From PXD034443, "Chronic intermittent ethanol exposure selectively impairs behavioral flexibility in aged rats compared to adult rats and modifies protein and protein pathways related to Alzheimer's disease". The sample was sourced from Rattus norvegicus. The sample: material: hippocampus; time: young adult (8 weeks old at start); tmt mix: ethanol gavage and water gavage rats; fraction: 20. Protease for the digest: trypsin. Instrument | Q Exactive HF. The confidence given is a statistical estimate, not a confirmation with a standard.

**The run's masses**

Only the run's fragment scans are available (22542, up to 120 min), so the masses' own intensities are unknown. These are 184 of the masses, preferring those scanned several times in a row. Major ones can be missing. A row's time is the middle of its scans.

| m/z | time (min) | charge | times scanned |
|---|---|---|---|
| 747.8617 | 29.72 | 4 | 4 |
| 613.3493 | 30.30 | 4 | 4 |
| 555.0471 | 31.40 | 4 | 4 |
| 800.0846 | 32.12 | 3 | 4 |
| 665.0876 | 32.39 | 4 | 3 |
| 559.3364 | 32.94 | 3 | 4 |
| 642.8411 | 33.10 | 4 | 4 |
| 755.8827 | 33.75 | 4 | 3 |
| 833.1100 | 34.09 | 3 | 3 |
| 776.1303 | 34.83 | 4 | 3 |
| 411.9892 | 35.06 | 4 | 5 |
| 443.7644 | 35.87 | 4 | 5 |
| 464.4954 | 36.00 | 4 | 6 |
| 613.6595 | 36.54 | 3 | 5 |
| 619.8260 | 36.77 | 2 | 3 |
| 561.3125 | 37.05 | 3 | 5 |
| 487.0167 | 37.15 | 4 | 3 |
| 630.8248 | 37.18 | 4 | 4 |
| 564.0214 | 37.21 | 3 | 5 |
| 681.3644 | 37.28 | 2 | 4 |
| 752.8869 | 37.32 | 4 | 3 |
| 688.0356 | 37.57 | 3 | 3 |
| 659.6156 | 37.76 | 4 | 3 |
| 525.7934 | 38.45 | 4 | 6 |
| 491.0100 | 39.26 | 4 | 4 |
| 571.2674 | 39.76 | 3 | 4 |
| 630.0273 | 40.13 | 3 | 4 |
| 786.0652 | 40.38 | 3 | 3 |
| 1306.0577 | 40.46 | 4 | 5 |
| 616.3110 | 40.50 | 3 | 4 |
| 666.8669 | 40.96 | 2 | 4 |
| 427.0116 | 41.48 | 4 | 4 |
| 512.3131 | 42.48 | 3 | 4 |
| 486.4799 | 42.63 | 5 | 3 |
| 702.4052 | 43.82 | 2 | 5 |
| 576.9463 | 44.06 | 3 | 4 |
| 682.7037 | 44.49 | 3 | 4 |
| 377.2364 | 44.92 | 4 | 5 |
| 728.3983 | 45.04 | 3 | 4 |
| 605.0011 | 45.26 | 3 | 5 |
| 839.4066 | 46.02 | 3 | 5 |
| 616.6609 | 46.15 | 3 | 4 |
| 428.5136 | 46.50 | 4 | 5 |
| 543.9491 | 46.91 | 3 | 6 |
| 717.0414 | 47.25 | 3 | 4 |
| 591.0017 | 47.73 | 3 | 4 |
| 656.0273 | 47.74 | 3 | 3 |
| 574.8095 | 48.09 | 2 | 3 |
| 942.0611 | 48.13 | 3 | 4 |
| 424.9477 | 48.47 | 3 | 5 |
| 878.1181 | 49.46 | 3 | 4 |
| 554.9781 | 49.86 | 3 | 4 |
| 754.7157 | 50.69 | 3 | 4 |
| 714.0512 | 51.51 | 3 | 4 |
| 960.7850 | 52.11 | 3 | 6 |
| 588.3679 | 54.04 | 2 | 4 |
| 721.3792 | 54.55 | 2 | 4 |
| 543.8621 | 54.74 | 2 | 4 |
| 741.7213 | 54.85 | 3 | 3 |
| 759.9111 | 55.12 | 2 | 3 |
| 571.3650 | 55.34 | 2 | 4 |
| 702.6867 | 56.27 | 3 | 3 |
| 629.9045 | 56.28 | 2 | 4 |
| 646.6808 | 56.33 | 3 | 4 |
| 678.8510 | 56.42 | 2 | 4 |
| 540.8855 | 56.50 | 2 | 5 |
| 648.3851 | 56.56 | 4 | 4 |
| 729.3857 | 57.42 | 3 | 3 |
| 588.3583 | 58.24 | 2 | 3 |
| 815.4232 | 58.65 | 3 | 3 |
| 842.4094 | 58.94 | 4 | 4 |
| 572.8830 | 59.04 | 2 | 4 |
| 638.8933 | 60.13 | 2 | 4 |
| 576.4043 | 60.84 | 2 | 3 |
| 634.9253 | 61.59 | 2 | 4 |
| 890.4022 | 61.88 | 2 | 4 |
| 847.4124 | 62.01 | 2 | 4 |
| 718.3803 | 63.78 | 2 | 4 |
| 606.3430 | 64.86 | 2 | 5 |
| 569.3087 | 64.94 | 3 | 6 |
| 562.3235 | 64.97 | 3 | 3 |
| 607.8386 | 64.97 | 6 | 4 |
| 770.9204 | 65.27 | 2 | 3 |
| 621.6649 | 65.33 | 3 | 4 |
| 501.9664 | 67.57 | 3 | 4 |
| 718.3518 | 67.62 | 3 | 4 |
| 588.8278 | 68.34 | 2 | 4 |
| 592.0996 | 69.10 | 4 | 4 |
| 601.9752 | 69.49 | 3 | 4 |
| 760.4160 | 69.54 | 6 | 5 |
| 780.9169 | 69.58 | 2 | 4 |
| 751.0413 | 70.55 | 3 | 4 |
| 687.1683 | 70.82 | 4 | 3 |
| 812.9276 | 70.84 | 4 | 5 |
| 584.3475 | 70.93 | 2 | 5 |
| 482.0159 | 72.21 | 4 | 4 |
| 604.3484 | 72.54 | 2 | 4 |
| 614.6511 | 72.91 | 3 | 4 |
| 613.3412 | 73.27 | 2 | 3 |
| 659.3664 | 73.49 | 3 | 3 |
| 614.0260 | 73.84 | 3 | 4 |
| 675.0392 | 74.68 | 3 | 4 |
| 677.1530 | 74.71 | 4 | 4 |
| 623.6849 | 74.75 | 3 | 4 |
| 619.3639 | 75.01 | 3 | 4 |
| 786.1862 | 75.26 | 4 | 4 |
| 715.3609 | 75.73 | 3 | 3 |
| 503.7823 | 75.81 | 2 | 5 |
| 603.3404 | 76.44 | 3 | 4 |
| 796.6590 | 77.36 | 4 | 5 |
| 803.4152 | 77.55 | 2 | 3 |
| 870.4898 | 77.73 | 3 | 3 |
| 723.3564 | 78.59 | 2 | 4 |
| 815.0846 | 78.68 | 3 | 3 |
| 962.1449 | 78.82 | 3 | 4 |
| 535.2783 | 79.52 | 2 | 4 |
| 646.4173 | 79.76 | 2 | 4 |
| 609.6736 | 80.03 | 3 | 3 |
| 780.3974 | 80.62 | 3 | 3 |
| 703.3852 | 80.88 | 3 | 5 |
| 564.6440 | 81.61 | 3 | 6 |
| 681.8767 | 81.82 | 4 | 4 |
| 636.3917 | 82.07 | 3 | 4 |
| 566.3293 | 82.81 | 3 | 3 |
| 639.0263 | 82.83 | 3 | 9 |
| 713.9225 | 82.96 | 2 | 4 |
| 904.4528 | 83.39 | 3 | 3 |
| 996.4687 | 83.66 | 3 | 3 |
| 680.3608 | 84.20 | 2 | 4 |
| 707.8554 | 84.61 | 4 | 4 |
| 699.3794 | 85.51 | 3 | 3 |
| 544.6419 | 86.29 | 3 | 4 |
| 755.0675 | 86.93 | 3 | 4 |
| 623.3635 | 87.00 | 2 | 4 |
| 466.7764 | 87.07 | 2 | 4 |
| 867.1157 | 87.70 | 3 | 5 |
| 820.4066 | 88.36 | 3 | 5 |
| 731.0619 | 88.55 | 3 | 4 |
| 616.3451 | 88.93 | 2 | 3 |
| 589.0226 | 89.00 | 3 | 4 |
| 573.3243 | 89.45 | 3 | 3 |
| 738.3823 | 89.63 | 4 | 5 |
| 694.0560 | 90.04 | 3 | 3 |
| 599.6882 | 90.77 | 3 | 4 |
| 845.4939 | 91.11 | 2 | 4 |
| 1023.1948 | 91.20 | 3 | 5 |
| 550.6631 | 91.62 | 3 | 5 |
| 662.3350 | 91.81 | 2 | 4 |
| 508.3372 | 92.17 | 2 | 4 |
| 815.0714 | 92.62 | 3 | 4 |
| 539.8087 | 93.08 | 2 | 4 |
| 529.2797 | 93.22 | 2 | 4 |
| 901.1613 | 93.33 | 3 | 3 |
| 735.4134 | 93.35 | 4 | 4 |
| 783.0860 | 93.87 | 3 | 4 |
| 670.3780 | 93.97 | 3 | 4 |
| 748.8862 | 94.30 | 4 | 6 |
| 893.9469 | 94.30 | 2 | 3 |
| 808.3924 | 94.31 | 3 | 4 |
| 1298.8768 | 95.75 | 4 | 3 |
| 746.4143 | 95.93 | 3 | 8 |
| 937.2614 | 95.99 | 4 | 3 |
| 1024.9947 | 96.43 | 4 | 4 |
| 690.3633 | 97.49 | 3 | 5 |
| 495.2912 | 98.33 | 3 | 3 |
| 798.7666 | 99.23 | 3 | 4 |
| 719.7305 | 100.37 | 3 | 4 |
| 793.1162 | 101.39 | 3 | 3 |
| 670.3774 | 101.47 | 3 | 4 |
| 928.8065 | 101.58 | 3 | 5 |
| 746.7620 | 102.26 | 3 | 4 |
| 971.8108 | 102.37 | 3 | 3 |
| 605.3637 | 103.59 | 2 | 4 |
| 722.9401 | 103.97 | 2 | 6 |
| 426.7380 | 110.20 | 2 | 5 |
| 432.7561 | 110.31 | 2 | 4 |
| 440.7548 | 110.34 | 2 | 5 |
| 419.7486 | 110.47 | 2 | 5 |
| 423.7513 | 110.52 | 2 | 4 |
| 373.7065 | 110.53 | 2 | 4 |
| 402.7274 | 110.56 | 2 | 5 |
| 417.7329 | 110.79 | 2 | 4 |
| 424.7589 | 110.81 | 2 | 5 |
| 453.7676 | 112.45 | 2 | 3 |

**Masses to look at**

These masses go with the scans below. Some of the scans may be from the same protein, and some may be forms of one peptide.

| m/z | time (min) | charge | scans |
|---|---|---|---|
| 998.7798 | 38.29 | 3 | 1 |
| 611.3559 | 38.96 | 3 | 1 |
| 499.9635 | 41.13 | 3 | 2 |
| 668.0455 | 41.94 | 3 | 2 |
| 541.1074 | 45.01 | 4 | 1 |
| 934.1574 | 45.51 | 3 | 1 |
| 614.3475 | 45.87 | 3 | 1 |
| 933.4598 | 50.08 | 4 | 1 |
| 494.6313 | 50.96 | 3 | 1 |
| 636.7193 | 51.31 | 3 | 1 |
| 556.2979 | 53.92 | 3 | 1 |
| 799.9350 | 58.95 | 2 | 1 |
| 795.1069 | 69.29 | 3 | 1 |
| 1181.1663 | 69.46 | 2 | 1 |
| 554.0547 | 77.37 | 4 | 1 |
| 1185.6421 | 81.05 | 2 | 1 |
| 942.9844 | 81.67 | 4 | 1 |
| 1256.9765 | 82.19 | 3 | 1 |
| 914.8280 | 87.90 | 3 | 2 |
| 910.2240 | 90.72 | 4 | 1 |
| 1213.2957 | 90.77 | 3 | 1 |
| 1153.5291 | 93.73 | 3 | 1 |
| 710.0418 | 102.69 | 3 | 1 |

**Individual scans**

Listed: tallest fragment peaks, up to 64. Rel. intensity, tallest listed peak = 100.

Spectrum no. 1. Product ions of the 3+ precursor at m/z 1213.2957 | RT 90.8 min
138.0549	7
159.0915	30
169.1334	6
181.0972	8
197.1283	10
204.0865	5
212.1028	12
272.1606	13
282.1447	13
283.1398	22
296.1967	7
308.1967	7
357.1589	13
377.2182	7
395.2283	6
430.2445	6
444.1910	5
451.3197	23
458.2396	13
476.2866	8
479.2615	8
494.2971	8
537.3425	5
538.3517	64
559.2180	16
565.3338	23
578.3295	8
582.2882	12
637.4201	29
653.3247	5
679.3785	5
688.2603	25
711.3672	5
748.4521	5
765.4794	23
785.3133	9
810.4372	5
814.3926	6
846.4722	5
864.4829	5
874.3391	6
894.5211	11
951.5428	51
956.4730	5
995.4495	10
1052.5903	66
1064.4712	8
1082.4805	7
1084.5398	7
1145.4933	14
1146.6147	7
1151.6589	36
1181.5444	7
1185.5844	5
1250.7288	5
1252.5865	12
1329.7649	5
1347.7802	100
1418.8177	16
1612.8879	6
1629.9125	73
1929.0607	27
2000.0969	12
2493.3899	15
Annotation:
451.3197,y1 +K[TMTpro]
538.3517,y2 +S
637.4201,y3 +V
765.4794,y4 +Q
894.5211,y5 +E
951.5428,y6 +G
1052.5903,y7 +T
1151.6589,y8 +V
1250.7288,y9 +V
1347.7802,y10 +P
1418.8177,y11 +A
1629.9125,y13 +PN
1929.0607,y16 +PTT
2000.0969,y17 +A
2493.3899,y22
272.1606,b3 +SAL
458.2396,b4 +W
814.3926,b7 +PMQ
1145.4933,b10 +SDE
748.4521,y4-17
1329.7649,y10-18
1612.8879,y13-17
430.2445,a4
169.1334,PV-28 internal
197.1283,PV internal
212.1028,PN internal
283.1398,PNA internal
296.1967,PVV internal
308.1967,PPL internal
357.1589,PMQ internal
395.2283,PPLS internal
444.1910,PMQS internal
479.2615,PNAPV internal
494.2971,PPLSV internal
559.2180,PMQSD internal
565.3338,PPLSVA internal
578.3295,PNAPVV internal
582.2882,PTTPNA internal
688.2603,PMQSDE internal
159.0915,imm(W)
Potential peptides:
1. SALWPMQSDEPPLSVAPTTPNAPVVTGEQVSK[TMTpro], 99%
Source protein: Ankyrin 2 (Ank2, F1M5N3)

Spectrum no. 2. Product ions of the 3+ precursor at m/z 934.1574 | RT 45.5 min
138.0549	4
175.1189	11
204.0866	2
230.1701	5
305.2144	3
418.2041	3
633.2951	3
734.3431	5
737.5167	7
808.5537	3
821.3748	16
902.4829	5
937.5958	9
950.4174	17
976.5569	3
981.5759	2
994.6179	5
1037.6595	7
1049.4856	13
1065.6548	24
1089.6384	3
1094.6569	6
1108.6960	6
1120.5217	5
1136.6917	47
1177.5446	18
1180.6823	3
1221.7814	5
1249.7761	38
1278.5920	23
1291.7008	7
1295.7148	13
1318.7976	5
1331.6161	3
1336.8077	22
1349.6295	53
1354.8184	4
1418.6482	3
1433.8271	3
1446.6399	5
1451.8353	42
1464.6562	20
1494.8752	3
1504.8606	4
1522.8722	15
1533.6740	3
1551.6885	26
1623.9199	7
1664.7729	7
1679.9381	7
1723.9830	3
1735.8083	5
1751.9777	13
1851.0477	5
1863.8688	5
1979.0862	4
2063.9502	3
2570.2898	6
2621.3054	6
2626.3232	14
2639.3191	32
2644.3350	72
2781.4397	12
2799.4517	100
Annotation:
175.1189,y1 +R
418.2041,y4 +AGD
633.2951,y6 +SQ
734.3431,y7 +T
821.3748,y8 +S
950.4174,y9 +E
1049.4856,y10 +V
1120.5217,y11 +A
1177.5446,y12 +G
1278.5920,y13 +T
1349.6295,y14 +A
1464.6562,y15 +N[Deamidated]
1551.6885,y16 +S
1664.7729,y17 +L
1735.8083,y18 +A
1863.8688,y20 +GA
2063.9502,y22 +AE
737.5167,b1 +[TMTpro]-K[TMTpro]
808.5537,b2 +A
937.5958,b3 +E
994.6179,b4 +G
1065.6548,b5 +A
1136.6917,b6 +A
1249.7761,b7 +L
1336.8077,b8 +S
1451.8353,b9 +N[Deamidated]
1522.8722,b10 +A
1623.9199,b11 +T
1751.9777,b13 +GA
1851.0477,b14 +V
2626.3232,b22
1331.6161,y14-18
1446.6399,y15-18
1533.6740,y16-18
1318.7976,b8-18
1433.8271,b9-18
1504.8606,b10-18
1037.6595,a5
1108.6960,a6
1221.7814,a7
1494.8752,a10
1723.9830,a13
305.2144,whole tag
Potential peptides:
1. [TMTpro]-K[TMTpro]AEGAALSN[Deamidated]ATGAVESTSQAGDR, 99%
Source protein: Protein kinase C and casein kinase substrate in neurons protein 1 (Pacsin1, Q9Z0W5)

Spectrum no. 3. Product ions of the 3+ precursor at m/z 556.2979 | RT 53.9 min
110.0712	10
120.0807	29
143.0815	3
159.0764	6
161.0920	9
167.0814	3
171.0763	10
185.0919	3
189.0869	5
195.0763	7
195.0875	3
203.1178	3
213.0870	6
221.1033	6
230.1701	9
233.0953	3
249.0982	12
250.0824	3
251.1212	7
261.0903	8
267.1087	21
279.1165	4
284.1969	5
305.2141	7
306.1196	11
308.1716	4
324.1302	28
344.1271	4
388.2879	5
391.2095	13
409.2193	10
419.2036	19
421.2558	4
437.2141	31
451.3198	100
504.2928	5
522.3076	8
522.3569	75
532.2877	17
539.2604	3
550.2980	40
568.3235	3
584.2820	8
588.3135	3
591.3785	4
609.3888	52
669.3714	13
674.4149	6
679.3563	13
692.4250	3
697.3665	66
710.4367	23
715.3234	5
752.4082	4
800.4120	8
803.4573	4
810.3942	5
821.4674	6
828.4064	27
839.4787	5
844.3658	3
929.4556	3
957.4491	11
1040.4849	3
Annotation:
451.3198,y1 +K[TMTpro]
522.3569,y2 +A
609.3888,y3 +S
710.4367,y4 +T
839.4787,y5 +E
267.1087,b2 +EH
324.1302,b3 +G
437.2141,b4 +L
550.2980,b5 +I
697.3665,b6 +F
828.4064,b7 +M
957.4491,b8 +E
591.3785,y3-18
692.4250,y4-18
821.4674,y5-18
249.0982,b2-18
306.1196,b3-18
419.2036,b4-18
532.2877,b5-18
679.3563,b6-18
810.3942,b7-18
1040.4849,b9-18
409.2193,a4
669.3714,a6
800.4120,a7
929.4556,a8
159.0764,SA internal
161.0920,TS-28 internal
171.0763,TS-18 internal
189.0869,TS internal
195.0875,HG internal
233.0953,ME-28 internal
251.1212,FM-28 internal
261.0903,ME internal
279.1165,FM internal
284.1969,GLI internal
308.1716,HGL internal
421.2558,HGLI internal
110.0712,imm(H)
120.0807,imm(F)
305.2141,whole tag
Potential peptides:
1. EHGLIFMETSAK[TMTpro], 99%
Source protein: Ras-related protein Rab-2A (Rab2a, P05712)

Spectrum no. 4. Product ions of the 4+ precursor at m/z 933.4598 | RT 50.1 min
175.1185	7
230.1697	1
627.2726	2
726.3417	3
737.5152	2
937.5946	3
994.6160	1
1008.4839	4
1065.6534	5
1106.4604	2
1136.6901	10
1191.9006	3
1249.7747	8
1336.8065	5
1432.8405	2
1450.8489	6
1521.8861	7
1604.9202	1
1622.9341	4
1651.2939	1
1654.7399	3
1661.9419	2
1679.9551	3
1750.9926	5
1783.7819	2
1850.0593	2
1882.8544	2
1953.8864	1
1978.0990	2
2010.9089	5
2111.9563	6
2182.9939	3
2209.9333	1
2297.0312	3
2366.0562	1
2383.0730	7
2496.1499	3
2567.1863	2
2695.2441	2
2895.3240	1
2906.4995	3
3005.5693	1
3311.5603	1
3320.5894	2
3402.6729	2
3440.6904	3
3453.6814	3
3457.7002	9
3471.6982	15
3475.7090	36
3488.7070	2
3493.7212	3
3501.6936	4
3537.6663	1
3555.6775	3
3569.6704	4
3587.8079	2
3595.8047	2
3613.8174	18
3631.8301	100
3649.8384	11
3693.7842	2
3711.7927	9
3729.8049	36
Relative to scan 2, the neutral mass is about 930.36 Da heavier. The peaks in common include scan 2's b1, b3, b4, b5, b6, b7, b8 and y1.
Annotation:
175.1185,y1 +R
627.2726,y5
726.3417,y6 +V
1106.4604,y9 +RGS[Phospho]
2209.9333,y21
737.5152,b1 +[TMTpro]-K[TMTpro]
937.5946,b3 +AE
994.6160,b4 +G
1065.6534,b5 +A
1136.6901,b6 +A
1249.7747,b7 +L
1336.8065,b8 +S
1450.8489,b9 +N
1521.8861,b10 +A
1622.9341,b11 +T
1679.9551,b12 +G
1750.9926,b13 +A
1850.0593,b14 +V
1008.4839,y9-98
1654.7399,y16-98
1783.7819,y17-98
1882.8544,y18-98
1953.8864,y19-98
2010.9089,y20-98
2111.9563,y21-98
2182.9939,y22-98
2297.0312,y23-98
1432.8405,b9-18
1604.9202,b11-18
1661.9419,b12-18
Potential peptides:
1. [TMTpro]-K[TMTpro]AEGAALSNATGAVESTSQAGDRGS[Phospho]VSSYDR, 60%
Source protein: Protein kinase C and casein kinase substrate in neurons protein 1 (Pacsin1, Q9Z0W5), if the peptide is right

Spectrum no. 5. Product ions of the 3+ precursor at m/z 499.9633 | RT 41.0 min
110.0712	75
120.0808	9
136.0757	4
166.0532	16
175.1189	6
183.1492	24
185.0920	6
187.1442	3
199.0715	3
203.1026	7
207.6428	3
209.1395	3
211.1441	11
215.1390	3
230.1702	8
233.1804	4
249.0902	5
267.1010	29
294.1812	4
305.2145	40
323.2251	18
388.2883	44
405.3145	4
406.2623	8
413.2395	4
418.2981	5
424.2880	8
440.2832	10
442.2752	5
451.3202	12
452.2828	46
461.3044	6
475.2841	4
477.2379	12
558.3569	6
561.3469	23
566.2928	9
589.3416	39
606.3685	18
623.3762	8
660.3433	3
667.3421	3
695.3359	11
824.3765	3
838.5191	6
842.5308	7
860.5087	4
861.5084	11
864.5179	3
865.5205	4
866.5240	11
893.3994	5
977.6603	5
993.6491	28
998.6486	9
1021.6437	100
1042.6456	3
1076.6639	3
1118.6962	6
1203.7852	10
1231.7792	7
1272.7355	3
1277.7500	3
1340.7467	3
Annotation:
166.0532,y1 +M[Oxidation]
267.1010,y2 +T
477.2379,y4 +PI
452.2828,b1 +[TMTpro]-F
589.3416,b2 +H
1021.6437,b3 +K[TMTpro]
1118.6962,b4 +P
1231.7792,b5 +I
203.1026,y2-64
249.0902,y2-18
413.2395,y4-64
424.2880,a1
561.3469,a2
993.6491,a3
1203.7852,a5
183.1492,PI-28 internal
187.1442,IT-28 internal
211.1441,PI internal
215.1390,IT internal
110.0712,imm(H)
120.0808,imm(F)
305.2145,whole tag
Potential peptides:
1. [TMTpro]-FHK[TMTpro]PITM[Oxidation], 99%
Source protein: Ankyrin 2 (Ank2, F1M5N3)

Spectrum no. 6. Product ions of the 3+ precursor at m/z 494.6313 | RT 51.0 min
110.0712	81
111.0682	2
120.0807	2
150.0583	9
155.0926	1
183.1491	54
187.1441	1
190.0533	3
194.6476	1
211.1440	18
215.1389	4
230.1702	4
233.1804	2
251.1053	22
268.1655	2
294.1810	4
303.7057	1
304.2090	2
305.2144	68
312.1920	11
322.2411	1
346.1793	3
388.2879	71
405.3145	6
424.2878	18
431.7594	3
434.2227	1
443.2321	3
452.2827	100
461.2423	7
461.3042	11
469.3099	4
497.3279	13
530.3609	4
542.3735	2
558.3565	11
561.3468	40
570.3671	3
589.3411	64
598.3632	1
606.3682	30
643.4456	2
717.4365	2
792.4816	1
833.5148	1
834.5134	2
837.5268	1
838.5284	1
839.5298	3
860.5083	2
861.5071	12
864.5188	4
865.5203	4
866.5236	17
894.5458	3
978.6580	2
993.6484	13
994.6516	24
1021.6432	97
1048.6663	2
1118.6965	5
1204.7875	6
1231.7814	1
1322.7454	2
Compared with scan 5, this peptide measures about 16.00 Da lighter. Recurring here: that scan's b1, b2, b3, b4 and b5. Moved by the same mass: that scan's y1 to 150.0583, y2 to 251.1053, y4 to 461.2423.
Annotation:
150.0583,y1 +M
251.1053,y2 +T
461.2423,y4 +PI
452.2827,b1 +[TMTpro]-F
589.3411,b2 +H
1021.6432,b3 +K[TMTpro]
1118.6965,b4 +P
1231.7814,b5 +I
346.1793,y3-18
443.2321,y4-18
424.2878,a1
561.3468,a2
993.6484,a3
183.1491,PI-28 internal
187.1441,IT-28 internal
211.1440,PI internal
215.1389,IT internal
294.1810,PIT-18 internal
312.1920,PIT internal
530.3609,K[TMTpro]P internal
542.3735,HK[TMTpro]-28 internal
570.3671,HK[TMTpro] internal
643.4456,K[TMTpro]PI internal
110.0712,imm(H)
120.0807,imm(F)
305.2144,whole tag
Potential peptides:
1. [TMTpro]-FHK[TMTpro]PITM, 98%
Source protein: Ankyrin 2 (Ank2, F1M5N3)

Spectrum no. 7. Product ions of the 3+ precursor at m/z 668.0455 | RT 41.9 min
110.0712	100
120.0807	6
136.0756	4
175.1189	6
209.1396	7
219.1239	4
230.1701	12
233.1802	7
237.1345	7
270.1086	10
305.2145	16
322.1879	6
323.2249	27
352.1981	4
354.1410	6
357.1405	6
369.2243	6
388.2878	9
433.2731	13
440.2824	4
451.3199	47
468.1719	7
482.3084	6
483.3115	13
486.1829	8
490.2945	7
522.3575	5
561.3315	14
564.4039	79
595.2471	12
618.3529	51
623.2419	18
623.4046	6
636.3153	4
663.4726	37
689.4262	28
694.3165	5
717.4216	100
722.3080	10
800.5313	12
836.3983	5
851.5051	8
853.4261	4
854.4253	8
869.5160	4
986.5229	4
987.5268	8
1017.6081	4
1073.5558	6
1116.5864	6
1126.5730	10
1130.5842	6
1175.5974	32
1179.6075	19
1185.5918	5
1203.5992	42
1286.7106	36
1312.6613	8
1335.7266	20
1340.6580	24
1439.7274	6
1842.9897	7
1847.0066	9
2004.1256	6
Annotation:
451.3199,y1 +K[TMTpro]
564.4039,y2 +L
663.4726,y3 +V
800.5313,y4 +H
433.2731,b1 +[TMTpro]-Q
490.2945,b2 +G
561.3315,b3 +A
618.3529,b4 +G
717.4216,b5 +V
986.5229,b8 +PGD
1073.5558,b9 +S
689.4262,a5
209.1396,HV-28 internal
237.1345,HV internal
270.1086,PGD internal
354.1410,SEH internal
357.1405,PGDS internal
486.1829,PGDSE internal
623.2419,PGDSEH internal
110.0712,imm(H)
305.2145,whole tag
Potential peptides:
1. [TMTpro]-QGAGVPGDSEHVLK[TMTpro], 99%
Source protein: Ankyrin 2 (Ank2, F1M5N3)

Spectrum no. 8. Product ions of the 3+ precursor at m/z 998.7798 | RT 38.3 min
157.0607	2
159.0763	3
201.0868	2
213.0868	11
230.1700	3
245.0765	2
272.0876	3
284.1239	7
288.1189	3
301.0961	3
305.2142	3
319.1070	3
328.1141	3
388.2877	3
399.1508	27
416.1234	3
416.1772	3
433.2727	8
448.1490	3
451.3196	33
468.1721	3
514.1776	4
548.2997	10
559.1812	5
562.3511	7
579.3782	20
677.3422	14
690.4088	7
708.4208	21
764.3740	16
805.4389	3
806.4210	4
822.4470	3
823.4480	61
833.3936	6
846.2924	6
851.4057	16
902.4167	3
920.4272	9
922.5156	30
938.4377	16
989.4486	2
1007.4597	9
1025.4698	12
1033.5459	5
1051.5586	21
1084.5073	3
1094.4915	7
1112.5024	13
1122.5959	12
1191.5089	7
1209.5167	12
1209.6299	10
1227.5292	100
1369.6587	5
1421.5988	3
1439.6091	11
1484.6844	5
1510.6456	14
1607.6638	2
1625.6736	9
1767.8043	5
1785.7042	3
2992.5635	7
Annotation:
451.3196,y1 +K[TMTpro]
579.3782,y2 +Q
708.4208,y3 +E
823.4480,y4 +D
922.5156,y5 +V
1051.5586,y6 +E
1122.5959,y7 +A
1209.6299,y8 +S
1369.6587,y9 +C[Carbamidomethyl]
1484.6844,y10 +D
1767.8043,y13 +PDA
433.2727,b1 +[TMTpro]-Q
548.2997,b2 +D
677.3422,b3 +E
764.3740,b4 +S
851.4057,b5 +S
938.4377,b6 +S
1025.4698,b7 +S
1112.5024,b8 +S
1227.5292,b9 +D
1439.6091,b11 +PD
1510.6456,b12 +A
1625.6736,b13 +D
1785.7042,b14 +C[Carbamidomethyl]
562.3511,y2-17
690.4088,y3-18
805.4389,y4-18
806.4210,y4-17
1033.5459,y6-18
833.3936,b5-18
920.4272,b6-18
1007.4597,b7-18
1094.4915,b8-18
1209.5167,b9-18
1421.5988,b11-18
1607.6638,b13-18
1084.5073,a8
159.0763,SA internal
201.0868,AE internal
213.0868,DP internal
245.0765,DE internal
284.1239,PDA internal
288.1189,SAE internal
301.0961,C[Carbamidomethyl]SA-18 internal
319.1070,C[Carbamidomethyl]SA internal
328.1141,DPD internal
399.1508,DPDA internal
448.1490,C[Carbamidomethyl]SAE internal
559.1812,PDADC[Carbamidomethyl] internal
305.2142,whole tag
Potential peptides:
1. [TMTpro]-QDESSSSSDPDADC[Carbamidomethyl]SAEVDEQK[TMTpro], 99%
Source protein: Ankyrin 2 (Ank2, F1M5N3)

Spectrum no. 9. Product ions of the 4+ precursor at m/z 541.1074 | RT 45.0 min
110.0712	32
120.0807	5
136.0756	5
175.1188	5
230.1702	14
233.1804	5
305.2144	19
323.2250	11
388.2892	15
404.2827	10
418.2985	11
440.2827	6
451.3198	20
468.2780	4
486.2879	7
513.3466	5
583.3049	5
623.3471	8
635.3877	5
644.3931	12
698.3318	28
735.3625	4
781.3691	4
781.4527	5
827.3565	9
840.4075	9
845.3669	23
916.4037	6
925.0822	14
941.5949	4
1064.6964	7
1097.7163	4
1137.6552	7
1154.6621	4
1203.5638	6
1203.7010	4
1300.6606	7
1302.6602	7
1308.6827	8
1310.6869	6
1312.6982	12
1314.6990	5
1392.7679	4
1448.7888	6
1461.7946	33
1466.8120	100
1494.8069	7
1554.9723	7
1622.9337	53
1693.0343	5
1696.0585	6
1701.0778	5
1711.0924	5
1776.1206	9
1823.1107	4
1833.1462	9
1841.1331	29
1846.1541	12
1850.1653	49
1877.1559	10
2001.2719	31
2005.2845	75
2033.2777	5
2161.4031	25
Annotation:
451.3198,y1 +K[TMTpro]
1097.7163,y4 +K[TMTpro]VD
1064.6964,b4
1711.0924,b7 +K[TMTpro]VD
2161.4031,precursor
305.2144,whole tag
Potential peptides:
1. [TMTpro]-K[TMTpro]LVDK[TMTpro]VDK[TMTpro], 85%
Source protein: Protein kinase C and casein kinase substrate in neurons protein 1 (Pacsin1, Q9Z0W5)

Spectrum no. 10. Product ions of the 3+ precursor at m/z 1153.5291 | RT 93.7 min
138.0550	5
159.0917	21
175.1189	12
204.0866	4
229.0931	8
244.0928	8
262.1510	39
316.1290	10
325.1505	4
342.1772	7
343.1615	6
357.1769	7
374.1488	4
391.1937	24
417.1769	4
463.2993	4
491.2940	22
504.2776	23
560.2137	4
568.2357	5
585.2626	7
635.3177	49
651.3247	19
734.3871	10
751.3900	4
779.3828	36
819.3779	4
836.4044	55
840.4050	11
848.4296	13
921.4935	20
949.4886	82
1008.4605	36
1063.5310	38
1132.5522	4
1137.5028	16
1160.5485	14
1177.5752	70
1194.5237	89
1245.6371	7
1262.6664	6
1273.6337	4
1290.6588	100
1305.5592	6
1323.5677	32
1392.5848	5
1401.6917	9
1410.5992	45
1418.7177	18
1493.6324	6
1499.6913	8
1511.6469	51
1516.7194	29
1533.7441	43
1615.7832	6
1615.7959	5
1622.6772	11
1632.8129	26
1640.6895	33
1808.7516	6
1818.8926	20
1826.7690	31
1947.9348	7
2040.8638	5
Annotation:
175.1189,y1 +R
262.1510,y2 +S
391.1937,y3 +E
504.2776,y4 +L
635.3177,y5 +M
734.3871,y6 +V
848.4296,y7 +N
1008.4605,y8 +C[Carbamidomethyl]
1137.5028,y9 +E
1194.5237,y10 +G
1323.5677,y11 +E
1410.5992,y12 +S
1511.6469,y13 +T
1640.6895,y14 +E
1826.7690,y15 +W
2040.8638,y17 +DV
491.2940,b1 +[TMTpro]-W
651.3247,b2 +C[Carbamidomethyl]
779.3828,b3 +Q
836.4044,b4 +G
949.4886,b5 +I
1063.5310,b6 +N
1177.5752,b7 +N
1290.6588,b8 +L
1418.7177,b9 +Q
1533.7441,b10 +D
1632.8129,b11 +V
1818.8926,b12 +W
1947.9348,b13 +E
1305.5592,y11-18
1392.5848,y12-18
1493.6324,y13-18
1622.6772,y14-18
1808.7516,y15-18
819.3779,b4-17
1160.5485,b7-17
1273.6337,b8-17
1401.6917,b9-17
1516.7194,b10-17
1615.7832,b11-17
463.2993,a1
751.3900,a3
921.4935,a5
1262.6664,a8
229.0931,NN internal
244.0928,QD internal
316.1290,WE internal
342.1772,INN internal
343.1615,QDV internal
357.1769,LQD internal
374.1488,C[Carbamidomethyl]NV internal
417.1769,WET internal
159.0917,imm(W)
Potential peptides:
1. [TMTpro]-WC[Carbamidomethyl]QGINNLQDVWETSEGEC[Carbamidomethyl]NVMLESR, 99%
Source protein: Pre-mRNA-processing-splicing factor 8 (Prpf8, G3V6H2)

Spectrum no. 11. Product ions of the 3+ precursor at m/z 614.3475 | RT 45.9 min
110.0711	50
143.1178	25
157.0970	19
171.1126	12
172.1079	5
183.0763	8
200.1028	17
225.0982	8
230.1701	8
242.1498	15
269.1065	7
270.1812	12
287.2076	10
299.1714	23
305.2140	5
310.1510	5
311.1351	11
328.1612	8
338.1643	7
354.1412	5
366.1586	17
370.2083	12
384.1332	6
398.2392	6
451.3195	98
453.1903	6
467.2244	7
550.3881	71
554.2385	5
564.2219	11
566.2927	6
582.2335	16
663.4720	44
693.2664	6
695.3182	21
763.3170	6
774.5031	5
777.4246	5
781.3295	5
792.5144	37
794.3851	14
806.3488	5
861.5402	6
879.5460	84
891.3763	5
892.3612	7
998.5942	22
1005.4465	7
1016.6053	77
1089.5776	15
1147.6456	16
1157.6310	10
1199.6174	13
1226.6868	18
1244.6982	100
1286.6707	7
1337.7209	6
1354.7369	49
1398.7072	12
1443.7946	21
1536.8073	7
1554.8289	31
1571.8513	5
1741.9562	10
Annotation:
451.3195,y1 +K[TMTpro]
550.3881,y2 +V
663.4720,y3 +L
792.5144,y4 +E
879.5460,y5 +S
1016.6053,y6 +H
1147.6456,y7 +M
1244.6982,y8 +P
1443.7946,y10 +AQ
1571.8513,y11 +Q
1741.9562,y13 +GL
157.0970,b2 +VG
270.1812,b3 +L
398.2392,b4 +Q
774.5031,y4-18
861.5402,y5-18
998.5942,y6-18
1226.6868,y8-18
1354.7369,y9-18
1554.8289,y11-17
777.4246,y11-18^2
143.1178,GL-28 internal
171.1126,GL internal
172.1079,QA-28 internal
200.1028,QA internal
225.0982,HS internal
242.1498,LQ internal
269.1065,MH internal
299.1714,GLQ internal
328.1612,QAQ internal
354.1412,HSE internal
366.1586,PMH internal
370.2083,GLQA internal
453.1903,PMHS internal
467.2244,HSEL internal
582.2335,PMHSE internal
695.3182,PMHSEL internal
110.0711,imm(H)
305.2140,whole tag
Potential peptides:
1. VGLQAQPMHSELVK[TMTpro], 99%
Source protein: Ankyrin 2 (Ank2, F1M5N3)

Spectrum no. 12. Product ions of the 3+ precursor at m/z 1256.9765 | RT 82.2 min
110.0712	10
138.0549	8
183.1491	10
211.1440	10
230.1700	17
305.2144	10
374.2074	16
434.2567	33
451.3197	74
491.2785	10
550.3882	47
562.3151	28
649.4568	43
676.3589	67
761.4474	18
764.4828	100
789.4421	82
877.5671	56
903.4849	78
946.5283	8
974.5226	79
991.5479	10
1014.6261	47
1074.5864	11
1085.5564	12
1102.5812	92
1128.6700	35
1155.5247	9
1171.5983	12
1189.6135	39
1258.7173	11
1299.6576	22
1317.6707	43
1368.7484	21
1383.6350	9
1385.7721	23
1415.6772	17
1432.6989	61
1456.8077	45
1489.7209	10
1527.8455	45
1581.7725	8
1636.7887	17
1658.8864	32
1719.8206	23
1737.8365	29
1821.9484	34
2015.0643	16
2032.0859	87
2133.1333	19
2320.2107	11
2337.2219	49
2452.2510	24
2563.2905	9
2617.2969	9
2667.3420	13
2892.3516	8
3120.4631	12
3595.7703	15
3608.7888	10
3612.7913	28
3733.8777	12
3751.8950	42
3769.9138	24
Annotation:
451.3197,y1 +K[TMTpro]
550.3882,y2 +V
649.4568,y3 +V
764.4828,y4 +D
877.5671,y5 +I
1014.6261,y6 +H
1128.6700,y7 +N
1385.7721,y9 +QE
1456.8077,y10 +A
1527.8455,y11 +A
1658.8864,y12 +M
1821.9484,y13 +Y
2032.0859,y15 +PL
2133.1333,y16 +T
2337.2219,y18 +GF
2452.2510,y19 +N[Deamidated]
2667.3420,y21 +SQ
434.2567,b1 +[TMTpro]-E
491.2785,b2 +G
562.3151,b3 +A
676.3589,b4 +N
789.4421,b5 +I
903.4849,b6 +N
974.5226,b7 +A
1102.5812,b8 +Q
1189.6135,b9 +S
1317.6707,b10 +Q
1432.6989,b11 +N[Deamidated]
1489.7209,b12 +G
1636.7887,b13 +F
1737.8365,b14 +T
2892.3516,b24
3120.4631,b26 +ID
1368.7484,y9-17
2015.0643,y15-17
2320.2107,y18-17
2563.2905,y20-17
1085.5564,b8-17
1171.5983,b9-18
1299.6576,b10-18
1415.6772,b11-17
1719.8206,b14-18
761.4474,a5
946.5283,a7
1074.5864,a8
183.1491,PL-28 internal
211.1440,PL internal
374.2074,PLY internal
110.0712,imm(H)
305.2144,whole tag
Potential peptides:
1. [TMTpro]-EGANINAQSQN[Deamidated]GFTPLYMAAQENHIDVVK[TMTpro], 99%
Source protein: Ankyrin 2 (Ank2, F1M5N3)

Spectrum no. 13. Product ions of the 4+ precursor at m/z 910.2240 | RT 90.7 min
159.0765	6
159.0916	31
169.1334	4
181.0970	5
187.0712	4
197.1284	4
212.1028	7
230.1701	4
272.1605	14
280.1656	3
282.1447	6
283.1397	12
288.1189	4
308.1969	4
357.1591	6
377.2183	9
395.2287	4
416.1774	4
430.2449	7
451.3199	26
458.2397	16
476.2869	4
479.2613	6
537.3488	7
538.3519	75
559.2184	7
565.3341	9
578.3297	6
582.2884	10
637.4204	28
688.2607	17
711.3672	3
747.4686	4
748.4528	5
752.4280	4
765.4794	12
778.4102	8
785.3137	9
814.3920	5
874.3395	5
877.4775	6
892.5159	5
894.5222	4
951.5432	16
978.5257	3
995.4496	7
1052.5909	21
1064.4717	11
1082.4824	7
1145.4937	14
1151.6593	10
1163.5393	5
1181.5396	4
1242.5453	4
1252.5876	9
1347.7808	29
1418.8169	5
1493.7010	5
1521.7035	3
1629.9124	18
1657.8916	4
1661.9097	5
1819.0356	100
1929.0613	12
The same neutral mass as scan 1, in a different charge state and at about the same time. Recurring here: scan 1's y5, y6, y7, y8, y10, y11, y13 and y16.
Annotation:
451.3199,y1 +K[TMTpro]
538.3519,y2 +S
637.4204,y3 +V
765.4794,y4 +Q
894.5222,y5 +E
951.5432,y6 +G
1052.5909,y7 +T
1151.6593,y8 +V
1347.7808,y10 +PV
1418.8169,y11 +A
1629.9124,y13 +PN
1929.0613,y16 +PTT
159.0765,b2 +SA
272.1605,b3 +L
458.2397,b4 +W
814.3920,b7 +PMQ
1145.4937,b10 +SDE
1242.5453,b11 +P
747.4686,y4-18
748.4528,y4-17
1521.7035,b14-18
430.2449,a4
169.1334,PV-28 internal
187.0712,GE internal
197.1284,PV internal
212.1028,PN internal
283.1397,PNA internal
288.1189,TGE internal
308.1969,PPL internal
357.1591,PMQ internal
395.2287,PPLS internal
416.1774,TGEQ internal
479.2613,PNAPV internal
559.2184,PMQSD internal
565.3341,PPLSVA internal
578.3297,PNAPVV internal
582.2884,PTTPNA internal
688.2607,PMQSDE internal
159.0916,imm(W)
Potential peptides:
1. SALWPMQSDEPPLSVAPTTPNAPVVTGEQVSK[TMTpro], 99%
Source protein: Ankyrin 2 (Ank2, F1M5N3)

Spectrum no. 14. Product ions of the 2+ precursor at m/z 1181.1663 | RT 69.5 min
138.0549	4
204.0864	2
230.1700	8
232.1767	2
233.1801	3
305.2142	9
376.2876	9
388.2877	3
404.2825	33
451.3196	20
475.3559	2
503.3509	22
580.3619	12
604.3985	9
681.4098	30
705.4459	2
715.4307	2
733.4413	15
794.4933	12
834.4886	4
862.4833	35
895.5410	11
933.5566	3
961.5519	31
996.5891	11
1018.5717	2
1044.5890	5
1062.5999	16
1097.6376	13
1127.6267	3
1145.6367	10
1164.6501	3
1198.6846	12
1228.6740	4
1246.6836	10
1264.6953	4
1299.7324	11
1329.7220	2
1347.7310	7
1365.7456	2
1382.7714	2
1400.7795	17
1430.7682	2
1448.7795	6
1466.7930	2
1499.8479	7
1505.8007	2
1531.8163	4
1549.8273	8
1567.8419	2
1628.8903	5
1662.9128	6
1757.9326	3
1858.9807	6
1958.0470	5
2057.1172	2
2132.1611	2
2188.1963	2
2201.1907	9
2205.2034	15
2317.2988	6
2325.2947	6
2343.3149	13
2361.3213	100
Annotation:
451.3196,y1 +K[TMTpro]
580.3619,y2 +E
681.4098,y3 +T
794.4933,y4 +I
895.5410,y5 +T
996.5891,y6 +T
1097.6376,y7 +T
1198.6846,y8 +T
1299.7324,y9 +T
1400.7795,y10 +T
1499.8479,y11 +V
1628.8903,y12 +E
1757.9326,y13 +E
1858.9807,y14 +T
1958.0470,y15 +V
404.2825,b1 +[TMTpro]-V
503.3509,b2 +V
604.3985,b3 +T
733.4413,b4 +E
862.4833,b5 +E
961.5519,b6 +V
1062.5999,b7 +T
1264.6953,b9 +TT
1365.7456,b10 +T
1466.7930,b11 +T
1567.8419,b12 +T
1382.7714,y10-18
715.4307,b4-18
1044.5890,b7-18
1145.6367,b8-18
1246.6836,b9-18
1347.7310,b10-18
1448.7795,b11-18
1549.8273,b12-18
1662.9128,b13-18
376.2876,a1
475.3559,a2
705.4459,a4
834.4886,a5
933.5566,a6
2361.3213,precursor
305.2142,whole tag
Potential peptides:
1. [TMTpro]-VVTEEVTTTTTTITEK[TMTpro], 99%
Source protein: Ankyrin 2 (Ank2, F1M5N3)

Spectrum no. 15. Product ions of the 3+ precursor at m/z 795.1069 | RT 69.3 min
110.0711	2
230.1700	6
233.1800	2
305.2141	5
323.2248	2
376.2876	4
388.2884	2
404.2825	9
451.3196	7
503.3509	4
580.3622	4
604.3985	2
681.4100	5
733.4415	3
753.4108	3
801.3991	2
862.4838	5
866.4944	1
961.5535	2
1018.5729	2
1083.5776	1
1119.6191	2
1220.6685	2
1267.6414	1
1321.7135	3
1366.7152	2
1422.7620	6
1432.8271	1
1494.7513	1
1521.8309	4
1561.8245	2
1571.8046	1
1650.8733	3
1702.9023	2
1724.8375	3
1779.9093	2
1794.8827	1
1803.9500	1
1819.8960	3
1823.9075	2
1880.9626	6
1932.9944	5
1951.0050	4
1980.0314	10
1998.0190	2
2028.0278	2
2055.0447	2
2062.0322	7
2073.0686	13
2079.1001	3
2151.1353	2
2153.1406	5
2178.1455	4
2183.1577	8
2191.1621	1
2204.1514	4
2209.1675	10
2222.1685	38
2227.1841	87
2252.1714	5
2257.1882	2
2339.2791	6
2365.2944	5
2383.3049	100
Annotation: none made
Potential peptides: none found

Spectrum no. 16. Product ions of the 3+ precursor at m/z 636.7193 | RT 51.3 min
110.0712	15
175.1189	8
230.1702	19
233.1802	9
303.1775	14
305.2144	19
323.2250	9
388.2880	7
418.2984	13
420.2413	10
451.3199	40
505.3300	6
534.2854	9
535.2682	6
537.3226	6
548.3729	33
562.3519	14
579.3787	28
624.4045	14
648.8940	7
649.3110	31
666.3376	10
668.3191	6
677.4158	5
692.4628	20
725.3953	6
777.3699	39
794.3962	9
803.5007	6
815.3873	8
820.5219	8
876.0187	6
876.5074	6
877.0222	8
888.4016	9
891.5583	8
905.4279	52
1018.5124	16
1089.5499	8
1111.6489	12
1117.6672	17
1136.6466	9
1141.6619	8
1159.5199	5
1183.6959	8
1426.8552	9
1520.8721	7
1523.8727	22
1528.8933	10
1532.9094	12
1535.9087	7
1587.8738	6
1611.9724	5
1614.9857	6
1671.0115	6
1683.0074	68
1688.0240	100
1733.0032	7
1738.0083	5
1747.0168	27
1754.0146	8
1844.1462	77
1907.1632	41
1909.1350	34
Annotation:
451.3199,y1 +K[TMTpro]
548.3729,y2 +P
677.4158,y3 +E
418.2984,b1 +[TMTpro]-L
505.3300,b2 +S
1426.8552,y7-64
624.4045,a3
305.2144,whole tag
Potential peptides:
1. [TMTpro]-LSFM[Oxidation]K[TMTpro]EPK[TMTpro], 90%
Source protein: Ankyrin 2 (Ank2, F1M5N3)

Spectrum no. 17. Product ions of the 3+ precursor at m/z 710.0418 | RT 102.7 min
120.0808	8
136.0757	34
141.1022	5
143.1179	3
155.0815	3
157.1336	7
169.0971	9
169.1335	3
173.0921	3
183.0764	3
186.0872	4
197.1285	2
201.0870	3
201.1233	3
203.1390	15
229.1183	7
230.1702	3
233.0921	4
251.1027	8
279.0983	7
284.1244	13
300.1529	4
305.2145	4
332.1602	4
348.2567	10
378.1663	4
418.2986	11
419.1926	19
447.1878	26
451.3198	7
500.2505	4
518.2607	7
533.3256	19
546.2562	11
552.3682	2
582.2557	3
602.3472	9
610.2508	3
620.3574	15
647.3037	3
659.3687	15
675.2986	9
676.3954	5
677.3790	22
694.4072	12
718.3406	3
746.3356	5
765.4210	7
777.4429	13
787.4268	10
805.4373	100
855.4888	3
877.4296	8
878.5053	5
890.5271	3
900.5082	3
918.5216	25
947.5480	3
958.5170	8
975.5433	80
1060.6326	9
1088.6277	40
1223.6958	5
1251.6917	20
Annotation:
203.1390,y2 +AI
877.4296,y8
418.2986,b1 +[TMTpro]-L
533.3256,b2 +D
620.3574,b3 +S
677.3790,b4 +G
805.4373,b5 +Q
918.5216,b6 +L
975.5433,b7 +G
1088.6277,b8 +L
1251.6917,b9 +Y
602.3472,b3-18
659.3687,b4-18
787.4268,b5-18
900.5082,b6-18
958.5170,b7-17
777.4429,a5
890.5271,a6
947.5480,a7
1060.6326,a8
1223.6958,a9
141.1022,PA-28 internal
169.0971,PA internal
173.0921,EA-28 internal
183.0764,EA-18 internal
186.0872,GQ internal
201.0870,EA internal
201.1233,VE-28 internal
229.1183,VE internal
251.1027,N[Deamidated]Y-28 internal
279.0983,N[Deamidated]Y internal
284.1244,PAN[Deamidated] internal
300.1529,VEA internal
332.1602,YPA internal
378.1663,N[Deamidated]YV internal
447.1878,YPAN[Deamidated] internal
546.2562,PAN[Deamidated]YV internal
675.2986,PAN[Deamidated]YVE internal
136.0757,imm(Y)
305.2145,whole tag
Potential peptides:
1. [TMTpro]-LDSGQLGLYPAN[Deamidated]YVEAI, 90%
Source protein: Protein kinase C and casein kinase substrate in neurons protein 1 (Pacsin1, Q9Z0W5)

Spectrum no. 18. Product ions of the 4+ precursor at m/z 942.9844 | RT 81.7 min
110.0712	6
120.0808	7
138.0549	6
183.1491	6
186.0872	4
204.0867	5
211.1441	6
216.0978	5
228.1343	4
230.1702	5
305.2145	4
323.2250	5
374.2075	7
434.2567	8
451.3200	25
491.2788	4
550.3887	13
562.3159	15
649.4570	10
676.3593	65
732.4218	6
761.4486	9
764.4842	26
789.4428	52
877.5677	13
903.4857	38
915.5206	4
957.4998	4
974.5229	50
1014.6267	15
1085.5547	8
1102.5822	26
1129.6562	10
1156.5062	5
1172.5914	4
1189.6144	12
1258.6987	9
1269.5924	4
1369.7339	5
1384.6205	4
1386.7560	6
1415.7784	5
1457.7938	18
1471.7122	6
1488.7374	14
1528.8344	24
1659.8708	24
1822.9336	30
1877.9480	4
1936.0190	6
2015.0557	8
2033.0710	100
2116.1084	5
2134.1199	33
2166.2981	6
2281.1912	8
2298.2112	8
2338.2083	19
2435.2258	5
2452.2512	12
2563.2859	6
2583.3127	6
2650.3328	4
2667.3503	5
Same neutral mass as scan 12, at another charge. A modification may sit on another residue here, which would move the fragments between the two sites. The peaks in common include scan 12's y1, y2, y3, y4, y5, y6, y19 and y21.
Annotation:
451.3200,y1 +K[TMTpro]
550.3887,y2 +V
649.4570,y3 +V
764.4842,y4 +D
877.5677,y5 +I
1014.6267,y6 +H
1129.6562,y7 +N[Deamidated]
1258.6987,y8 +E
1386.7560,y9 +Q
1457.7938,y10 +A
1528.8344,y11 +A
1659.8708,y12 +M
1822.9336,y13 +Y
1936.0190,y14 +L
2033.0710,y15 +P
2134.1199,y16 +T
2281.1912,y17 +F
2338.2083,y18 +G
2452.2512,y19 +N
2667.3503,y21 +SQ
434.2567,b1 +[TMTpro]-E
491.2788,b2 +G
562.3159,b3 +A
676.3593,b4 +N
789.4428,b5 +I
903.4857,b6 +N
974.5229,b7 +A
1102.5822,b8 +Q
1189.6144,b9 +S
1488.7374,b12 +QNG
1369.7339,y9-17
2015.0557,y15-18
2116.1084,y16-18
2435.2258,y19-17
2563.2859,y20-17
2650.3328,y21-17
957.4998,b7-17
1085.5547,b8-17
1172.5914,b9-17
1471.7122,b12-17
761.4486,a5
183.1491,PL-28 internal
186.0872,AN internal
211.1441,PL internal
216.0978,QS internal
228.1343,NI internal
374.2075,PLY internal
110.0712,imm(H)
120.0808,imm(F)
305.2145,whole tag
Potential peptides:
1. [TMTpro]-EGANINAQSQNGFTPLYMAAQEN[Deamidated]HIDVVK[TMTpro], 99%
Source protein: Ankyrin 2 (Ank2, F1M5N3)

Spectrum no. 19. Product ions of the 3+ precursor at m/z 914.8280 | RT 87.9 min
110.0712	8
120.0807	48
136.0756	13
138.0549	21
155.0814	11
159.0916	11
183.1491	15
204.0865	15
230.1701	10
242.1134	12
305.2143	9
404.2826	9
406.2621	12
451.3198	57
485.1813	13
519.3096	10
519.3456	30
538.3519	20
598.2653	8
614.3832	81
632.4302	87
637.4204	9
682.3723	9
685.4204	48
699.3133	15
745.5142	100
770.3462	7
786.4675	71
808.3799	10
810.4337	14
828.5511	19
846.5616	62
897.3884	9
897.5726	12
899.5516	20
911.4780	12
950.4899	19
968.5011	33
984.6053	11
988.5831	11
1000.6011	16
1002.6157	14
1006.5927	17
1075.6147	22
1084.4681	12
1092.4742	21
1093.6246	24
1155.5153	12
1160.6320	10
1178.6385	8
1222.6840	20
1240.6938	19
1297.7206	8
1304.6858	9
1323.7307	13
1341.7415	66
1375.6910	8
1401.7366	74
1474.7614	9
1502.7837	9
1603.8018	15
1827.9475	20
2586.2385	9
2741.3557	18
Annotation:
451.3198,y1 +K[TMTpro]
614.3832,y2 +Y
685.4204,y3 +A
786.4675,y4 +T
899.5516,y5 +L
1000.6011,y6 +T
1160.6320,y7 +C[Carbamidomethyl]
1304.6858,y9 +GS
1401.7366,y10 +P
1502.7837,y11 +T
406.2621,b1 +[TMTpro]-T
519.3456,b2 +I
632.4302,b3 +I
745.5142,b4 +I
846.5616,b5 +T
1006.5927,b6 +C[Carbamidomethyl]
1093.6246,b7 +S
1240.6938,b8 +F
1341.7415,b9 +T
828.5511,b5-18
988.5831,b6-18
1075.6147,b7-18
1222.6840,b8-18
1323.7307,b9-18
155.0814,PG internal
242.1134,PGS internal
120.0807,imm(F)
136.0756,imm(Y)
305.2143,whole tag
Potential peptides:
1. [TMTpro]-TIIITC[Carbamidomethyl]SFTPGSC[Carbamidomethyl]TLTAYK[TMTpro], 99%
Source protein: Pre-mRNA-processing-splicing factor 8 (Prpf8, G3V6H2)

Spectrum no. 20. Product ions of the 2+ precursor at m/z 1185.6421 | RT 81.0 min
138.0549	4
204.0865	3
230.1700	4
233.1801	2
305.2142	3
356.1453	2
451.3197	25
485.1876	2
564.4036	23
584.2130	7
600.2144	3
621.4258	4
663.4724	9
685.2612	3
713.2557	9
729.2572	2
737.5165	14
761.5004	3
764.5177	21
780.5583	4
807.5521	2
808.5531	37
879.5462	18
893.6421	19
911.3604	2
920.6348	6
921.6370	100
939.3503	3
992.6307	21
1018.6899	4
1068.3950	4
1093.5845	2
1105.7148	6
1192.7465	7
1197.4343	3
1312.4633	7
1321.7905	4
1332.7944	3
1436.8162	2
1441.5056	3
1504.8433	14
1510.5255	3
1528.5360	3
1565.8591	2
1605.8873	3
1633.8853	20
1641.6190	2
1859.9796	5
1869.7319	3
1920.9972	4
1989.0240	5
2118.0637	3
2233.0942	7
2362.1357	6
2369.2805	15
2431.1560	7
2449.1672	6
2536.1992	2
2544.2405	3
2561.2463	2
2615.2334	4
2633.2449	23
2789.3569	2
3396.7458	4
Annotation:
451.3197,y1 +K[TMTpro]
564.4036,y2 +I
621.4258,y3 +G
1093.5845,b7
305.2142,whole tag
Potential peptides:
1. [TMTpro]-IQEGVFDINNEAN[Deamidated]GIK[TMTpro], 25%
2. [TMTpro]-IQEGVFDINN[Deamidated]EANGIK[TMTpro], 10%
3. [TMTpro]-IQEGVFDIN[Deamidated]NEANGIK[TMTpro], 5%
Positional isomers that this scan does not fully resolve.
Source protein: Ras-related protein Rab-2A (Rab2a, P05712), if the peptide is right

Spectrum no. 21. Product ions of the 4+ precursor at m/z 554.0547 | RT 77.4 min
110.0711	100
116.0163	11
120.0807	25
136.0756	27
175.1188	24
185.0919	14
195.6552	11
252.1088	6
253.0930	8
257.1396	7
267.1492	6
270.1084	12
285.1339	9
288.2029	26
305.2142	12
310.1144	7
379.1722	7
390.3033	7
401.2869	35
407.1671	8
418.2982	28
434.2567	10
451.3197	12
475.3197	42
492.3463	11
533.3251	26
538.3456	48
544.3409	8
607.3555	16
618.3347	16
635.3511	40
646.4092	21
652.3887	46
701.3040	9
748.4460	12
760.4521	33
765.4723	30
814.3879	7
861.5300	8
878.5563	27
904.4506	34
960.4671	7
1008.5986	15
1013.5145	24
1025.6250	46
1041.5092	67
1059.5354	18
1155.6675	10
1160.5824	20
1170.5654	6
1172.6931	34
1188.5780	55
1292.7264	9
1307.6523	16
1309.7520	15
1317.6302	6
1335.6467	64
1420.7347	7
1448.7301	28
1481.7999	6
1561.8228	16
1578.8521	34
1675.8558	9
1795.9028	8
Annotation:
175.1188,y1 +R
288.2029,y2 +L
401.2869,y3 +I
538.3456,y4 +H
652.3887,y5 +N
765.4723,y6 +L
878.5563,y7 +L
1025.6250,y8 +F
1172.6931,y9 +F
1309.7520,y10 +H
1481.7999,y12 +GD
1578.8521,y13 +P
1795.9028,y15 +GC[Carbamidomethyl]
418.2982,b1 +[TMTpro]-I
475.3197,b2 +G
635.3511,b3 +C[Carbamidomethyl]
904.4506,b6 +PGD
1041.5092,b7 +H
1188.5780,b8 +F
1335.6467,b9 +F
1448.7301,b10 +L
1561.8228,b11 +L
1675.8558,b12 +N
748.4460,y6-17
861.5300,y7-17
1008.5986,y8-17
1155.6675,y9-17
1292.7264,y10-17
1170.5654,b8-18
1317.6302,b9-18
390.3033,a1
607.3555,a3
1013.5145,a7
1160.5824,a8
1307.6523,a9
1420.7347,a10
252.1088,NH internal
253.0930,DH internal
257.1396,HF-28 internal
270.1084,PGD internal
285.1339,HF internal
310.1144,GDH internal
407.1671,PGDH internal
701.3040,PGDHFF internal
110.0711,imm(H)
120.0807,imm(F)
305.2142,whole tag
Potential peptides:
1. [TMTpro]-IGC[Carbamidomethyl]PGDHFFLLNHILR, 99%
Source protein: Ectopic P-granules 5 autophagy tethering factor (Epg5, A0A0G2JZ84)

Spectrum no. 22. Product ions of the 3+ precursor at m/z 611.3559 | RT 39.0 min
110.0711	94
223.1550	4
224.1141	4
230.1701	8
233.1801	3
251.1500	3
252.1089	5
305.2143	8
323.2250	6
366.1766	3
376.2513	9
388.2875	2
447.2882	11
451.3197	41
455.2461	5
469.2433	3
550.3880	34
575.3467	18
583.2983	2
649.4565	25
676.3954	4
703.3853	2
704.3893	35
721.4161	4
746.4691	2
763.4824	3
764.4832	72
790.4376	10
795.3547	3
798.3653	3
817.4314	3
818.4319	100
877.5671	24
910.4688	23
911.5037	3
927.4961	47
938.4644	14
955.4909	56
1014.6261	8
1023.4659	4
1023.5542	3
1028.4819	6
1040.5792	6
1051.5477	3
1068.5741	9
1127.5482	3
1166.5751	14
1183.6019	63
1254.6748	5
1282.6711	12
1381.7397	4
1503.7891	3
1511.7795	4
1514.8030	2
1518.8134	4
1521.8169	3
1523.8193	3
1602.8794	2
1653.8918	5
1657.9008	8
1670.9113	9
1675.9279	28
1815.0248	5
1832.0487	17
Relative to scan 12, this peptide measures about 1936.86 Da lighter. Shared peaks include that scan's y1, y2, y3, y4, y5 and y6. Moved by the same mass: scan 12's b24 to 955.4909 (b6 here), b26 to 1183.6019 (b8 here).
Annotation:
451.3197,y1 +K[TMTpro]
550.3880,y2 +V
649.4565,y3 +V
764.4832,y4 +D
877.5671,y5 +I
1014.6261,y6 +H
376.2513,b1 +[TMTpro]-A
447.2882,b2 +A
575.3467,b3 +Q
704.3893,b4 +E
818.4319,b5 +N
955.4909,b6 +H
1068.5741,b7 +I
1183.6019,b8 +D
1282.6711,b9 +V
1381.7397,b10 +V
746.4691,y4-18
938.4644,b6-17
469.2433,b6-18^2
1051.5477,b7-17
1166.5751,b8-17
583.2983,b8-18^2
676.3954,a4
790.4376,a5
927.4961,a6
1040.5792,a7
1254.6748,a9
1832.0487,precursor
223.1550,HI-28 internal
224.1141,NH-28 internal
251.1500,HI internal
252.1089,NH internal
366.1766,HID internal
110.0711,imm(H)
305.2143,whole tag
Potential peptides:
1. [TMTpro]-AAQENHIDVVK[TMTpro], 99%
Source protein: Ankyrin 2 (Ank2, F1M5N3)

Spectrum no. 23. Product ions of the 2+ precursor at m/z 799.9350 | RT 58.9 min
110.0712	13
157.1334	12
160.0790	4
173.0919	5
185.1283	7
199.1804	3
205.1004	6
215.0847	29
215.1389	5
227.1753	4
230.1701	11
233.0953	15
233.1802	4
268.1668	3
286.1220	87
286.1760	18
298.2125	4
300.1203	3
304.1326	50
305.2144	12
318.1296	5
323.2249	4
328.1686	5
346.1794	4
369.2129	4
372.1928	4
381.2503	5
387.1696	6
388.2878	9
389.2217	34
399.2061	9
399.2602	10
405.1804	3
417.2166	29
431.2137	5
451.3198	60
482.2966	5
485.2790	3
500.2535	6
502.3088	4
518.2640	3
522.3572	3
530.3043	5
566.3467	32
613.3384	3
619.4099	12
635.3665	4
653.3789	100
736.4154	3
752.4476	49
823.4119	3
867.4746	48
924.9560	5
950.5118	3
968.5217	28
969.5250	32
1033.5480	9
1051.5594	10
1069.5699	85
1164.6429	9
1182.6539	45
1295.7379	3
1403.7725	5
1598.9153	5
Annotation:
451.3198,y1 +K[TMTpro]
566.3467,y2 +D
653.3789,y3 +S
752.4476,y4 +V
867.4746,y5 +D
968.5217,y6 +T
1069.5699,y7 +T
1182.6539,y8 +L
1295.7379,y9 +I
233.0953,b2 +MT
304.1326,b3 +A
417.2166,b4 +I
530.3043,b5 +L
635.3665,y3-18
950.5118,y6-18
1051.5594,y7-18
1164.6429,y8-18
215.0847,b2-18
286.1220,b3-18
399.2061,b4-18
613.3384,b6-18
205.1004,a2
389.2217,a4
502.3088,a5
157.1334,AI-28 internal
173.0919,TA internal
185.1283,AI internal
199.1804,IL-28 internal
215.1389,LT internal
227.1753,IL internal
268.1668,TAI-18 internal
286.1760,TAI internal
298.2125,AIL internal
300.1203,TTD-18 internal
318.1296,TTD internal
399.2602,TAIL internal
431.2137,LTTD internal
305.2144,whole tag
969.5250,y6 isotope
Potential peptides:
1. MTAILTTDVSDK[TMTpro], 99%
Source protein: Ankyrin 2 (Ank2, F1M5N3)

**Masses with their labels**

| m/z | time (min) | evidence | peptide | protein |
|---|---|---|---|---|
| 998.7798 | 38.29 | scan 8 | [TMTpro]-QDESSSSSDPDADC[Carbamidomethyl]SAEVDEQK[TMTpro] | Ank2 |
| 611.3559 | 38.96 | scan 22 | [TMTpro]-AAQENHIDVVK[TMTpro] | Ank2 |
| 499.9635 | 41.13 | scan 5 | [TMTpro]-FHK[TMTpro]PITM[Oxidation] | Ank2 |
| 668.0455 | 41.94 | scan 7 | [TMTpro]-QGAGVPGDSEHVLK[TMTpro] | Ank2 |
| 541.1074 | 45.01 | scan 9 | [TMTpro]-K[TMTpro]LVDK[TMTpro]VDK[TMTpro] | Pacsin1 |
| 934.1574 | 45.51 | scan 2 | [TMTpro]-K[TMTpro]AEGAALSN[Deamidated]ATGAVESTSQAGDR | Pacsin1 |
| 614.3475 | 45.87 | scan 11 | VGLQAQPMHSELVK[TMTpro] | Ank2 |
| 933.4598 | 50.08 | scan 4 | [TMTpro]-K[TMTpro]AEGAALSNATGAVESTSQAGDRGS[Phospho]VSSYDR (uncertain) | Pacsin1, if the peptide is right |
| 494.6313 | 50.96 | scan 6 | [TMTpro]-FHK[TMTpro]PITM | Ank2 |
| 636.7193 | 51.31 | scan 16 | [TMTpro]-LSFM[Oxidation]K[TMTpro]EPK[TMTpro] | Ank2 |
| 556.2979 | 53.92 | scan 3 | EHGLIFMETSAK[TMTpro] | Rab2a |
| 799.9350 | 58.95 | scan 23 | MTAILTTDVSDK[TMTpro] | Ank2 |
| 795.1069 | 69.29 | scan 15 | not assigned | - |
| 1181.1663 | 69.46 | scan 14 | [TMTpro]-VVTEEVTTTTTTITEK[TMTpro] | Ank2 |
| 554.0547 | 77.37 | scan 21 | [TMTpro]-IGC[Carbamidomethyl]PGDHFFLLNHILR | Epg5 |
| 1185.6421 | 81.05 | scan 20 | [TMTpro]-IQEGVFDINNEAN[Deamidated]GIK[TMTpro] (only a guess) | Rab2a, if the peptide is right |
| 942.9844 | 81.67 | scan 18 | [TMTpro]-EGANINAQSQNGFTPLYMAAQEN[Deamidated]HIDVVK[TMTpro] | Ank2 |
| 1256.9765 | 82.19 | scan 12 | [TMTpro]-EGANINAQSQN[Deamidated]GFTPLYMAAQENHIDVVK[TMTpro] | Ank2 |
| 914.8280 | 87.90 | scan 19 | [TMTpro]-TIIITC[Carbamidomethyl]SFTPGSC[Carbamidomethyl]TLTAYK[TMTpro] | Prpf8 |
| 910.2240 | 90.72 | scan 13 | SALWPMQSDEPPLSVAPTTPNAPVVTGEQVSK[TMTpro] | Ank2 |
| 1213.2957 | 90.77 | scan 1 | SALWPMQSDEPPLSVAPTTPNAPVVTGEQVSK[TMTpro] | Ank2 |
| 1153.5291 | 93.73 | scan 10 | [TMTpro]-WC[Carbamidomethyl]QGINNLQDVWETSEGEC[Carbamidomethyl]NVMLESR | Prpf8 |
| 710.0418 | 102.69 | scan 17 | [TMTpro]-LDSGQLGLYPAN[Deamidated]YVEAI | Pacsin1 |

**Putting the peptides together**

- Scans 1, 5, 6, 7, 8, 11, 12, 13, 14, 16, 18, 22 and 23: 10 peptides of Ankyrin 2 (Ank2, F1M5N3). These scans cover residues 115-143, 811-826, 1157-1170, 1192-1198, 1391-1398, 1480-1491, 2257-2270, 2577-2598 and 2960-2991 of its 4017 residues.
- Scans 2, 9 and 17: 3 peptides of Protein kinase C and casein kinase substrate in neurons protein 1 (Pacsin1, Q9Z0W5). These scans cover residues 187-194, 319-341 and 425-441 of its 441 residues. Scan 4 may belong here too.
- Scans 10 and 19: 2 peptides of Pre-mRNA-processing-splicing factor 8 (Prpf8, G3V6H2). These scans cover residues 955-980 and 2211-2229 of its 2335 residues.